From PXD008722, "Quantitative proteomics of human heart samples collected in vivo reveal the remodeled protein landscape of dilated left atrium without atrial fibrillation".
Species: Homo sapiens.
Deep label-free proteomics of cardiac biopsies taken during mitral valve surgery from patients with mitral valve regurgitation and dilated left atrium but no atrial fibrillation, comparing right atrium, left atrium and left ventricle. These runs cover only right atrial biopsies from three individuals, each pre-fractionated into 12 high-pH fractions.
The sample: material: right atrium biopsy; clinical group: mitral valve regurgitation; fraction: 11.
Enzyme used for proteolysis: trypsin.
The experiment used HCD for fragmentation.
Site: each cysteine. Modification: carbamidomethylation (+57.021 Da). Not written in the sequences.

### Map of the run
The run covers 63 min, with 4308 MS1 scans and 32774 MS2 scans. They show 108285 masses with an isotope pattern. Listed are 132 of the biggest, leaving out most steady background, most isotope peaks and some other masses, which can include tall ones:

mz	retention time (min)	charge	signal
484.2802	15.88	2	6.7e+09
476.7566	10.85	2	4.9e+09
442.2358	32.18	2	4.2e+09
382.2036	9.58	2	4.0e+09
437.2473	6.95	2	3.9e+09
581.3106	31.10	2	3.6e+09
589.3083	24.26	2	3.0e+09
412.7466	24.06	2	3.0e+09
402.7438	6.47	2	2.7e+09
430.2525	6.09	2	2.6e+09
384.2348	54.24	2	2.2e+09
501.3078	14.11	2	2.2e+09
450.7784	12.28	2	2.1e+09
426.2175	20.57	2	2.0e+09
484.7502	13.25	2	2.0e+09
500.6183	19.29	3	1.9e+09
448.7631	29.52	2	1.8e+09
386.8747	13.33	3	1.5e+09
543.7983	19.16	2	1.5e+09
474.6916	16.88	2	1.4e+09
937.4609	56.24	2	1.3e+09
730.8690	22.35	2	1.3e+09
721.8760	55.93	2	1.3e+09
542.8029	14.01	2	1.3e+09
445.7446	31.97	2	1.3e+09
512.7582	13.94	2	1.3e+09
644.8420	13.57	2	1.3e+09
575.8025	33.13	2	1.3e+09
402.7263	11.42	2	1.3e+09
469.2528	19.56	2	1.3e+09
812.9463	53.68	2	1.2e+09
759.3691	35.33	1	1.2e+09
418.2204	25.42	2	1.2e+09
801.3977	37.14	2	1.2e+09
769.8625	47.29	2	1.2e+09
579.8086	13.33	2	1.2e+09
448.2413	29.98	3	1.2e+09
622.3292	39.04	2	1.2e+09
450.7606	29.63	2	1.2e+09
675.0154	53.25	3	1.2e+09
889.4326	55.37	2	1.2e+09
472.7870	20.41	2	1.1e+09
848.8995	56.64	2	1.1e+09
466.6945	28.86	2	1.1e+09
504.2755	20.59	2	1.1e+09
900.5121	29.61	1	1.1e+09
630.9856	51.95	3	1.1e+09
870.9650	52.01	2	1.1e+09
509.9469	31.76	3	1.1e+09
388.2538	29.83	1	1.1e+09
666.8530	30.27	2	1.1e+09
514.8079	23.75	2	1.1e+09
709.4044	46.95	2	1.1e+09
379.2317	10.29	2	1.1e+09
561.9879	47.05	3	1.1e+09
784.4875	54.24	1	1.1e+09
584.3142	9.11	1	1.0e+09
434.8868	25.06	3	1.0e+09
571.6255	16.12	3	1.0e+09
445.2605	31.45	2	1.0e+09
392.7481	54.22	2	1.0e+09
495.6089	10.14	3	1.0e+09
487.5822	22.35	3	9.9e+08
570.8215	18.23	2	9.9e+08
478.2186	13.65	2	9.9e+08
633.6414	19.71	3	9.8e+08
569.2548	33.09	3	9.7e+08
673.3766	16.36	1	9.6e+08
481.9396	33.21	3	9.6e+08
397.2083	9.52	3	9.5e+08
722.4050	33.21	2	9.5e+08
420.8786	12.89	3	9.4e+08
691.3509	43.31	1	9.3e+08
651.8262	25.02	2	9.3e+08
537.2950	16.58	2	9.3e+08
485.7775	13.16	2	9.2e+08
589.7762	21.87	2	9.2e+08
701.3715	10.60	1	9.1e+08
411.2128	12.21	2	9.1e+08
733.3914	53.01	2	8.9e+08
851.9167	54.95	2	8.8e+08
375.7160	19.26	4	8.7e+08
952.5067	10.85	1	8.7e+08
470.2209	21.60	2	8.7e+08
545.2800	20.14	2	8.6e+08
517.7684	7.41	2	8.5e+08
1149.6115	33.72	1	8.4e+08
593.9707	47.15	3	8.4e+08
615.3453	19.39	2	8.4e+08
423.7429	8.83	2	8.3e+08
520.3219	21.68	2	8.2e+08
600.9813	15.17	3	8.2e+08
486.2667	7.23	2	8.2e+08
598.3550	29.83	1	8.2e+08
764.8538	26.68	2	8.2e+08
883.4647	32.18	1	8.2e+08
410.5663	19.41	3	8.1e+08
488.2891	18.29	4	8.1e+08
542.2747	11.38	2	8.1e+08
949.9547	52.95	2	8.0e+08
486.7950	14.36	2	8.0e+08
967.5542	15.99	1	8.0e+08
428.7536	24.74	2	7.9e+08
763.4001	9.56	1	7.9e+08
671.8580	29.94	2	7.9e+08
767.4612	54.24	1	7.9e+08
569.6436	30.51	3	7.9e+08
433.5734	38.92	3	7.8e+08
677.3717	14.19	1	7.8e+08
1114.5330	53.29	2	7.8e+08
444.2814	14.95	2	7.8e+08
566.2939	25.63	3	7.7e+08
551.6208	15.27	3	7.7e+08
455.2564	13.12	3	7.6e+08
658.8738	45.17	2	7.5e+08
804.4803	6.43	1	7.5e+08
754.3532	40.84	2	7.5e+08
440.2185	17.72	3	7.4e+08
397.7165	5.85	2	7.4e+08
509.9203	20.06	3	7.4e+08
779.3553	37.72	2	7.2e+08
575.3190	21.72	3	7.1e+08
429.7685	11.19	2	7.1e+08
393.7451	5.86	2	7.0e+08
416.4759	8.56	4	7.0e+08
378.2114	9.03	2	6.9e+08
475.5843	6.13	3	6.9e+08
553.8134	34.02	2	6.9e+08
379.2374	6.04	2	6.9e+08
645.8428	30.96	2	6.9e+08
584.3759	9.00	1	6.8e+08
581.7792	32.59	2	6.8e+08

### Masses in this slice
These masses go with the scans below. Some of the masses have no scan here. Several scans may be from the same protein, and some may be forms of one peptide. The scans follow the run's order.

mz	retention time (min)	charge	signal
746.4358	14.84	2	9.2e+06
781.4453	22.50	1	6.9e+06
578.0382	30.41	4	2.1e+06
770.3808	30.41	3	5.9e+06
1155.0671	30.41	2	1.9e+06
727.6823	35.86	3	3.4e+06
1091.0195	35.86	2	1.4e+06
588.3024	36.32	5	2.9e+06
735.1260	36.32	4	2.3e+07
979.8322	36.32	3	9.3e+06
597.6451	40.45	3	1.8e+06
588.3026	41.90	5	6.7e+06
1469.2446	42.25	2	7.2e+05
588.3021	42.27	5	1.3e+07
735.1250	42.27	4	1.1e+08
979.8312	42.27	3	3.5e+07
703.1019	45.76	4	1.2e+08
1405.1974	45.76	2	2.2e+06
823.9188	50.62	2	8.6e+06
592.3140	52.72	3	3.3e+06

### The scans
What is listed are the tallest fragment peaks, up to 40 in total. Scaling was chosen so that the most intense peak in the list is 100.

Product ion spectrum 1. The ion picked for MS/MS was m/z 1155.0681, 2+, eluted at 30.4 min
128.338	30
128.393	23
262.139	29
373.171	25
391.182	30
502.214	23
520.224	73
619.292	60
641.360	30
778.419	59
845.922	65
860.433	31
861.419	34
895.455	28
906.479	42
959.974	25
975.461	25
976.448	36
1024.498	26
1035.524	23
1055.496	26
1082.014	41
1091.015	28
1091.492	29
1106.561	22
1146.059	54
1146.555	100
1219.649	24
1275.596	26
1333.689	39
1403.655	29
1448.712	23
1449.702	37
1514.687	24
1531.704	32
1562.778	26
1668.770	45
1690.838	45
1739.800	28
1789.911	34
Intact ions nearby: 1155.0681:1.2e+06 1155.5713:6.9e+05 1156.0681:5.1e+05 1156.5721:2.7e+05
Proposed sequence: KALQEAHQQ(+0.98)ALDDLQVEEDK, probability 95%
From: Myosin-6 (MYH6, P13533)
Labelled peaks: 1146.555 p-NH3 2+, 520.224 y4, 845.922 b15 2+, 619.292 y5, 778.419 b7, 1146.059 p-H2O 2+, 1668.770 y14, 1690.838 b15, 906.479 b8, 1082.014 b19 2+, 1449.702 b13, 1789.911 b16, 1531.704 y13, 860.433 y7, 641.360 b6, 391.182 y3, 262.139 y2, 1403.655 y12, 895.455 b16 2+, 1091.015 y19 2+, 1739.800 y15, 1055.496 y18 2+, 1562.778 b14, 1024.498 b18 2+, 975.461 y8, 373.171 y3-H2O, 959.974 b17 2+, 1219.649 b11, 1514.687 y13-NH3, 502.214 y4-H2O, 1035.524 b9, 1106.561 b10

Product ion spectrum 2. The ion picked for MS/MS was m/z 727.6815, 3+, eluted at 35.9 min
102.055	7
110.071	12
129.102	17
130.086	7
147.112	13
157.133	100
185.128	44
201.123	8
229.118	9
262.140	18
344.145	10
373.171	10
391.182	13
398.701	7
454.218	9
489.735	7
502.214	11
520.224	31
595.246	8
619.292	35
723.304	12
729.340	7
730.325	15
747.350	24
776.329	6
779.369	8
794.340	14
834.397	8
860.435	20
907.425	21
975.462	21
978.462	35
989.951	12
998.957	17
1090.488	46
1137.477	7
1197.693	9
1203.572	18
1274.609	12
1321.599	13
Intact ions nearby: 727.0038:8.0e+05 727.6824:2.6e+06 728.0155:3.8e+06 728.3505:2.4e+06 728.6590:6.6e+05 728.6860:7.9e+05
Relative to scan 1, this peptide measures about 128.10 Da lighter. Shared peaks include that scan's y2, y3, y4, y5, y7 and y8. Moved by the same mass: that scan's b9 to 907.425 (b8 here), b10 to 978.462 (b9 here), b13 to 1321.599 (b12 here).
Proposed sequence: ALQ(+0.98)EAHQQALDDLQVEEDK, probability 90%
From: Myosin-6 (MYH6, P13533)
Labelled peaks: 157.133 a2, 1090.488 y9, 185.128 b2, 619.292 y5, 978.462 b9, 520.224 y4, 747.350 y6, 907.425 b8, 975.462 y8, 860.435 y7, 262.140 y2, 1203.572 y10, 129.102 y1-H2O, 998.957 y17 2+, 730.325 y6-NH3, 1321.599 b12, 391.182 y3, 147.112 y1, 989.951 y17-H2O 2+, 1274.609 y11, 110.071 imm(H), 502.214 y4-H2O, 373.171 y3-H2O, 344.145 internal-LDD, 454.218 b8 2+, 229.118 internal-LD, 834.397 y14 2+, 779.369 b7, 201.123 internal-LD-CO, 729.340 y6-H2O, 130.086 y1-NH3, 102.055 imm(E), 489.735 b9 2+

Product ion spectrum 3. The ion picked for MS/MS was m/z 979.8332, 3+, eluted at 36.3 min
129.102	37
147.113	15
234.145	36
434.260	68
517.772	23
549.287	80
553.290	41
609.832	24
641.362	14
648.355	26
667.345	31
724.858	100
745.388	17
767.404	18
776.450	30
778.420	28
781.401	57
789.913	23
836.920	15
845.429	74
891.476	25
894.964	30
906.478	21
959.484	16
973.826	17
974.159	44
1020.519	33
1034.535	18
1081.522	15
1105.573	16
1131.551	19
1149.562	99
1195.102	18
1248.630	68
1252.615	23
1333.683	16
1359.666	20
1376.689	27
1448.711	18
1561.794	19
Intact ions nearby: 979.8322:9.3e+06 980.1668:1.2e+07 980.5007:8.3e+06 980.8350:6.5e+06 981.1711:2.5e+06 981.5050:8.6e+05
Compared with scan 1, the neutral mass is about 628.36 Da heavier. Recurring here: that scan's b6, b7 and b8.
Proposed sequence: KALQEAHQQALDDLQVEEDKVN(+0.98)SLSK, probability 99%
From: Myosin-6 (MYH6, P13533)
Labelled peaks: 724.858 b13 2+, 1149.562 y10, 549.287 y5, 845.429 b15 2+, 1248.630 y11, 434.260 y4, 781.401 b14 2+, 974.159 p-NH3 3+, 553.290 b10 2+, 129.102 y1-H2O, 234.145 y2, 1020.519 y9, 667.345 b12 2+, 776.450 y7, 894.964 b16 2+, 778.420 b7, 1376.689 y12, 648.355 y6, 891.476 y8, 609.832 b11 2+, 517.772 b9 2+, 1252.615 b22 2+, 906.478 b8, 1359.666 y12-NH3, 1131.551 y10-H2O, 1561.794 b14, 1034.535 b9, 1195.102 b21 2+, 1448.711 b13, 745.388 y13 2+, 973.826 p-H2O 3+, 959.484 b17 2+, 1105.573 b10, 1333.683 b12, 836.920 b15-NH3 2+, 147.113 y1, 1081.522 b19 2+, 641.362 b6

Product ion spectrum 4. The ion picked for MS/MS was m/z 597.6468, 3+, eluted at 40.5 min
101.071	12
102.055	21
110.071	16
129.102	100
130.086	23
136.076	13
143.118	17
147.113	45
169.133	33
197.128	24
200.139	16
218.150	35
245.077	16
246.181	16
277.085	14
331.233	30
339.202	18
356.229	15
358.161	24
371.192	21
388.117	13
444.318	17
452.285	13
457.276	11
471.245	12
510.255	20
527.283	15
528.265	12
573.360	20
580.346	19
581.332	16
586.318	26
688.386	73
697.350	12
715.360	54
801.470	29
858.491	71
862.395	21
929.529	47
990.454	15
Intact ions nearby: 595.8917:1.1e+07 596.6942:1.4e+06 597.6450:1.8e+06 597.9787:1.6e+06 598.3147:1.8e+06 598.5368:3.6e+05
Proposed sequence: KNLTEEM(+15.99)AGLDEIIAK, probability 99%
From: Myosin-6 (MYH6, P13533) (or a close relative)
Labelled peaks: 129.102 y1-H2O, 688.386 y6, 858.491 y8, 715.360 b6, 929.529 y9, 147.113 y1, 218.150 y2, 331.233 y3, 801.470 y7, 586.318 b5, 358.161 internal-LDE, 130.086 y1-NH3, 102.055 imm(E), 862.395 b7, 573.360 y5, 339.202 b3-NH3, 444.318 y4, 245.077 internal-DE, 200.139 y2-H2O, 990.454 b9, 356.229 b3, 277.085 internal-EM(+15.99), 471.245 internal-LDEI, 697.350 b6-H2O, 457.276 b4

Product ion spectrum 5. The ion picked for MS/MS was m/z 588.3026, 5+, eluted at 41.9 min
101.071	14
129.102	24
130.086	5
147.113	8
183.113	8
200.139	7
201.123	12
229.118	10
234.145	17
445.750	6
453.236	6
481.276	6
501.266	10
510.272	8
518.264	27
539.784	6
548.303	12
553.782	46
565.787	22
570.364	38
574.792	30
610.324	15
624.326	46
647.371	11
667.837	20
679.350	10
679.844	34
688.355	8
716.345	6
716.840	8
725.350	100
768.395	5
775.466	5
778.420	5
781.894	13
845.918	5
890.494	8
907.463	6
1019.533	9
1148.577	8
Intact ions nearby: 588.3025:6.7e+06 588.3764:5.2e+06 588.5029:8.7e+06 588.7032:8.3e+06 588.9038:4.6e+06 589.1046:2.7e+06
The same neutral mass as scan 3, at another charge, but 6 min later. A modification may sit on another residue here, which would move the fragments between the two sites. The peaks in common include scan 3's b7, y1 and y2.
Proposed sequence: KALQEAHQ(+0.98)QALDDLQVEEDKVNSLSK, probability 75% / KALQ(+0.98)EAHQQALDDLQVEEDKVNSLSK, probability 15% / KALQEAHQQ(+0.98)ALDDLQVEEDKVNSLSK, probability 10%
From: Myosin-6 (MYH6, P13533)
Labelled peaks under the best match: 725.350 b13 2+, 624.326 y11 2+, 553.782 b10 2+, 679.844 y12-NH3 2+, 574.792 y10 2+, 518.264 b9 2+, 129.102 y1-H2O, 565.787 y10-H2O 2+, 667.837 b12 2+, 234.145 y2, 610.324 b11 2+, 101.071 imm(Q), 781.894 b14 2+, 548.303 y5, 201.123 internal-SL, 647.371 y6, 501.266 y9-H2O 2+, 679.350 y12-H2O 2+, 229.118 internal-LD, 1019.533 y9, 688.355 y12 2+, 147.113 y1, 510.272 y9 2+, 183.113 b2-NH3, 1148.577 y10, 890.494 y8, 716.840 b13-NH3 2+, 200.139 b2, 716.345 b13-H2O 2+, 445.750 y8 2+, 907.463 b8, 775.466 y7, 845.918 b15 2+, 130.086 y1-NH3, 778.420 b7

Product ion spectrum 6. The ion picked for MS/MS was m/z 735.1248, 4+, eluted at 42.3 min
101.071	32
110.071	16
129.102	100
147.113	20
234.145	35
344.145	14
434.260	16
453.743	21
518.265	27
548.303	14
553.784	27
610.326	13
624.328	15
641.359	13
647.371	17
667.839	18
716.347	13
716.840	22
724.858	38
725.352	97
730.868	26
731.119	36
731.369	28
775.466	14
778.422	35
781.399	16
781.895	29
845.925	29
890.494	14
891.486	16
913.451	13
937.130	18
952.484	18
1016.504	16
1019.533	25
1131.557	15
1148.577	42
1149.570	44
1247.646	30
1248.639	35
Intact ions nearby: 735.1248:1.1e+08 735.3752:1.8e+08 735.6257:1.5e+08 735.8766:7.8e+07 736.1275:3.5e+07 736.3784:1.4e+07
The same neutral mass as scan 3, in a different charge state, but 6 min later. A modification may sit on another residue here, which would move the fragments between the two sites. The peaks in common include scan 3's b6, b7, y1, y2 and y4.
Proposed sequence: KALQEAHQQ(+0.98)ALDDLQVEEDKVNSLSK, probability 95%
From: Myosin-6 (MYH6, P13533)
Labelled peaks: 129.102 y1-H2O, 725.352 b13 2+, 1148.577 y10, 731.119 p-NH3 4+ 13C, 234.145 y2, 1248.639 y11 13C, 778.422 b7, 101.071 imm(Q), 1247.646 y11, 781.895 b14 2+, 845.925 b15 2+, 731.369 p-NH3 4+ 13C2, 553.784 b10 2+, 518.265 b9 2+, 730.868 p-NH3 4+, 1019.533 y9, 716.840 b13-NH3 2+, 453.743 b8 2+, 147.113 y1, 937.130 y25 3+, 667.839 b12 2+, 647.371 y6, 1016.504 y18 2+, 434.260 y4, 110.071 imm(H), 1131.557 y10-NH3, 624.328 y11 2+, 775.466 y7, 548.303 y5, 344.145 internal-LDD, 890.494 y8, 610.326 b11 2+, 641.359 b6, 913.451 y24 3+, 716.347 b13-H2O 2+

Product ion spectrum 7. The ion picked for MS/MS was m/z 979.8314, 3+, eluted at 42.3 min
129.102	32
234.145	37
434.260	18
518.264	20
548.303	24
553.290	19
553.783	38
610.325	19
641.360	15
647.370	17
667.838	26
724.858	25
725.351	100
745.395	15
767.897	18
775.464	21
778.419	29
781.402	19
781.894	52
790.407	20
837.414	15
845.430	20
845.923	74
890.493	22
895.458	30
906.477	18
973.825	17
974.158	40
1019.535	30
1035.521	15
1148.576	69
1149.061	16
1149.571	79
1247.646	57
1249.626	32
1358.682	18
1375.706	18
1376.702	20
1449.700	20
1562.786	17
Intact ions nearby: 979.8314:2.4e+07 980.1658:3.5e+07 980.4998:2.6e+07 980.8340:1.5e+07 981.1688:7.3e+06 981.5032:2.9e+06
The same neutral mass as scan 6, at another charge and at about the same time. Recurring here: that scan's y4, y5, y6, y7, y8, y9, y10 and y11.
Proposed sequence: KALQEAHQQ(+0.98)ALDDLQVEEDKVNSLSK, probability 90% / KALQEAHQ(+0.98)QALDDLQVEEDKVNSLSK, probability 5%
From: Myosin-6 (MYH6, P13533)
Labelled peaks under the best match: 725.351 b13 2+, 1149.571 y10 13C, 845.923 b15 2+, 1148.576 y10, 1247.646 y11, 781.894 b14 2+, 974.158 p-NH3 3+, 553.783 b10 2+, 234.145 y2, 129.102 y1-H2O, 1019.535 y9, 895.458 b16 2+, 778.419 b7, 667.838 b12 2+, 548.303 y5, 890.493 y8, 775.464 y7, 518.264 b9 2+, 1376.702 y12 13C, 1449.700 b13, 610.325 b11 2+, 906.477 b8, 1375.706 y12, 434.260 y4, 1358.682 y12-NH3, 973.825 p-H2O 3+, 647.370 y6, 1562.786 b14, 1149.061 y20 2+, 641.360 b6, 1035.521 b9, 837.414 b15-NH3 2+

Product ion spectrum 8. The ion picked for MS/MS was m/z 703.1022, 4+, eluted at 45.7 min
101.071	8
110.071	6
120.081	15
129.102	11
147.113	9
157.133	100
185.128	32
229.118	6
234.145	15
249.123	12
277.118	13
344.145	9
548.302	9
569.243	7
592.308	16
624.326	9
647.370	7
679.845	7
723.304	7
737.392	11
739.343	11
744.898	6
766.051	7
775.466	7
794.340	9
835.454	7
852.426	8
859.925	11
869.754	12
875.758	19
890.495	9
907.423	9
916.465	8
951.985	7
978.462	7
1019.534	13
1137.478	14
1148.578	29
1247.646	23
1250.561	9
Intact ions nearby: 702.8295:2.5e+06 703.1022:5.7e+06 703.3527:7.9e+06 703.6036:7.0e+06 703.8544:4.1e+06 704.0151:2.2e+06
Proposed sequence: ALQEAHQ(+0.98)QALDDLQVEEDKVNSLSK, probability 35% / ALQ(+0.98)EAHQQALDDLQVEEDKVNSLSK, probability 30% / ALQEAHQQ(+0.98)ALDDLQVEEDKVNSLSK, probability 30%
From: Myosin-6 (MYH6, P13533)
Labelled peaks under the best match: 157.133 a2, 185.128 b2, 1148.578 y10, 1247.646 y11, 875.758 y23 3+, 234.145 y2, 1019.534 y9, 129.102 y1-H2O, 859.925 y15 2+, 907.423 b8, 890.495 y8, 624.326 y11 2+, 147.113 y1, 344.145 internal-LDD, 548.302 y5, 916.465 y16 2+, 101.071 imm(Q), 647.370 y6, 978.462 b9, 679.845 y12-NH3 2+, 951.985 y17 2+, 775.466 y7, 110.071 imm(H), 744.898 y13 2+, 229.118 internal-LD

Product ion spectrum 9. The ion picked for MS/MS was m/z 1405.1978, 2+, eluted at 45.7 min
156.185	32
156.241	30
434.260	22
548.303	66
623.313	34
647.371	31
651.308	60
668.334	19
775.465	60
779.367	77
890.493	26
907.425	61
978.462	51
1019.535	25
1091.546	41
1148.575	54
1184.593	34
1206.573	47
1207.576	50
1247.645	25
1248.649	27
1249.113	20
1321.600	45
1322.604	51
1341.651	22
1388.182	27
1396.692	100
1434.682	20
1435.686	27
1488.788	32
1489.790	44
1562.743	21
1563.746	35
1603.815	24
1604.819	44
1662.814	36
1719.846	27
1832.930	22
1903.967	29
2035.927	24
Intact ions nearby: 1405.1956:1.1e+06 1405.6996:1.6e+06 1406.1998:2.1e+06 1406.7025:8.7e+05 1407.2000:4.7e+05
Proposed sequence: ALQ(+0.98)EAHQQALDDLQVEEDKVNSLSK, probability 45% / ALQEAHQ(+0.98)QALDDLQVEEDKVNSLSK, probability 15%
From: Myosin-6 (MYH6, P13533), if the peptide is right
Labelled peaks under the best match: 1396.692 p-NH3 2+, 779.367 b7, 548.303 y5, 907.425 b8, 775.465 y7, 651.308 b6, 1148.575 y10, 978.462 b9, 1322.604 b12 13C, 1207.576 b11 13C, 1206.573 b11, 1321.600 b12, 1489.790 y13 13C, 1604.819 y14 13C, 1091.546 b10, 1563.746 b14 13C, 623.313 a6, 1488.788 y13, 647.371 y6, 1248.649 y11 13C, 1435.686 b13 13C, 890.493 y8, 1247.645 y11, 1019.535 y9, 1603.815 y14, 434.260 y4, 1562.743 b14, 1434.682 b13

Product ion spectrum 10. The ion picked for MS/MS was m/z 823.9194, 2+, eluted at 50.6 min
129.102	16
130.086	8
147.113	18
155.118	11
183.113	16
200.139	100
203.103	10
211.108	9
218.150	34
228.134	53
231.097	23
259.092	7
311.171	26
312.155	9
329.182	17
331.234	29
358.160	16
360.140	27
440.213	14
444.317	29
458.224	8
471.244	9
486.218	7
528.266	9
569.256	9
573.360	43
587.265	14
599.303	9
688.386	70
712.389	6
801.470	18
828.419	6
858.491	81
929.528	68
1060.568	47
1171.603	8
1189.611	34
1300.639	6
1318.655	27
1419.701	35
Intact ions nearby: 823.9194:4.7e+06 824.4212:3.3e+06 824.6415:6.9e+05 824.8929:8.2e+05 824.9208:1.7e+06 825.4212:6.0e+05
Compared with scan 4, the neutral mass is about 144.09 Da lighter. Recurring here: scan 4's y2, y3, y4, y5, y6, y7, y8 and y9.
Proposed sequence: NLTEEMAGLDEIIAK, probability 99%
From: Myosin-6 (MYH6, P13533) (or a close relative)
Labelled peaks: 200.139 a2, 858.491 y8, 688.386 y6, 929.528 y9, 228.134 b2, 1060.568 y10, 573.360 y5, 1419.701 y13, 218.150 y2, 1189.611 y11, 331.234 y3, 444.317 y4, 360.140 internal-TEE, 1318.655 y12, 311.171 b3-H2O, 231.097 internal-TE, 147.113 y1, 801.470 y7, 329.182 b3, 129.102 y1-H2O, 358.160 internal-LDE, 440.213 b4-H2O, 587.265 b5, 203.103 internal-TE-CO, 211.108 b2-NH3, 569.256 b5-H2O, 471.244 internal-LDEI, 312.155 b3-NH3, 1171.603 y11-H2O, 458.224 b4, 130.086 y1-NH3, 259.092 internal-EE, 1300.639 y12-H2O

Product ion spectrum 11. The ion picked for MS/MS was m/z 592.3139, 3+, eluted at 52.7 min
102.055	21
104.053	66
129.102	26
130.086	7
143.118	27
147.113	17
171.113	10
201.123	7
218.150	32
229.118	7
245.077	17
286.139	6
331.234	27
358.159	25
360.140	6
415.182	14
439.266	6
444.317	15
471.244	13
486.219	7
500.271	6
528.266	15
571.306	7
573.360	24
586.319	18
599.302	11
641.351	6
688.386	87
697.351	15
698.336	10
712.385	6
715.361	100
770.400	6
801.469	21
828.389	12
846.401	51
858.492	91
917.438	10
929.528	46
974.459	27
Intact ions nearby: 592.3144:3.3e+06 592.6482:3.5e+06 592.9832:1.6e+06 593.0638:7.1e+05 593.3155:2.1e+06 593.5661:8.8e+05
Compared with scan 4, the neutral mass is about 16.00 Da lighter. Recurring here: scan 4's y2, y3, y4, y5, y6, y7, y8 and y9. Shifted by that mass: scan 4's b7 to 846.401, b9 to 974.459.
Proposed sequence: KNLTEEMAGLDEIIAK, probability 99%
From: Myosin-6 (MYH6, P13533) (or a close relative)
Labelled peaks: 715.361 b6, 858.492 y8, 688.386 y6, 104.053 imm(M), 846.401 b7, 929.528 y9, 218.150 y2, 143.118 internal-GL-CO, 974.459 b9, 331.234 y3, 129.102 y1-H2O, 358.159 internal-LDE, 573.360 y5, 102.055 imm(E), 801.469 y7, 586.319 b5, 245.077 internal-DE, 147.113 y1, 444.317 y4, 697.351 b6-H2O, 415.182 internal-GLDE, 471.244 internal-LDEI, 828.389 b7-H2O, 171.113 internal-GL, 698.336 b6-NH3, 917.438 b8, 201.123 y2-NH3, 229.118 internal-LD, 130.086 y1-NH3, 286.139 internal-GLD, 360.140 internal-TEE, 439.266 b4-H2O

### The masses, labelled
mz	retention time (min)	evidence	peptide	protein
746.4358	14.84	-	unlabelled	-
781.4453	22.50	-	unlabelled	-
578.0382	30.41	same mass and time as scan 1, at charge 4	KALQEAHQQ(+0.98)ALDDLQVEEDK	MYH6
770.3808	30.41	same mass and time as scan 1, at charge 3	KALQEAHQQ(+0.98)ALDDLQVEEDK	MYH6
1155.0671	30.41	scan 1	KALQEAHQQ(+0.98)ALDDLQVEEDK	MYH6
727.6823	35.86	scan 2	ALQ(+0.98)EAHQQALDDLQVEEDK	MYH6
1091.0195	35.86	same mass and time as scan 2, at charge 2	ALQ(+0.98)EAHQQALDDLQVEEDK	MYH6
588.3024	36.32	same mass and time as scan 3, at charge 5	KALQEAHQQALDDLQVEEDKVN(+0.98)SLSK	MYH6
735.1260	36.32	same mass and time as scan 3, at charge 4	KALQEAHQQALDDLQVEEDKVN(+0.98)SLSK	MYH6
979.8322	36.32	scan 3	KALQEAHQQALDDLQVEEDKVN(+0.98)SLSK	MYH6
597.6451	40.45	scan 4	KNLTEEM(+15.99)AGLDEIIAK	MYH6 (or a close relative)
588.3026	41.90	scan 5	KALQEAHQ(+0.98)QALDDLQVEEDKVNSLSK (site uncertain)	MYH6
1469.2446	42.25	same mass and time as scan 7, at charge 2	KALQEAHQQ(+0.98)ALDDLQVEEDKVNSLSK (site uncertain)	MYH6
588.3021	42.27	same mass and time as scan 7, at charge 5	KALQEAHQQ(+0.98)ALDDLQVEEDKVNSLSK (site uncertain)	MYH6
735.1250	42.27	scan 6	KALQEAHQQ(+0.98)ALDDLQVEEDKVNSLSK	MYH6
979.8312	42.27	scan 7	KALQEAHQQ(+0.98)ALDDLQVEEDKVNSLSK (site uncertain)	MYH6
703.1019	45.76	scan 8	ALQEAHQ(+0.98)QALDDLQVEEDKVNSLSK (site uncertain)	MYH6
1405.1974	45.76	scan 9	ALQ(+0.98)EAHQQALDDLQVEEDKVNSLSK (only a guess)	MYH6, if the peptide is right
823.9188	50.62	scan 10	NLTEEMAGLDEIIAK	MYH6 (or a close relative)
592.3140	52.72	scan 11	KNLTEEMAGLDEIIAK	MYH6 (or a close relative)

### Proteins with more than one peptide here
- Scans 1, 2, 3, 4, 5, 6, 7, 8, 10 and 11: 6 peptides of Myosin-6 (MYH6, P13533). These scans cover residues 978-993 and 999-1024 of its 1939 residues. 2 of the peptides could also come from a close relative. Scan 9 may belong here too.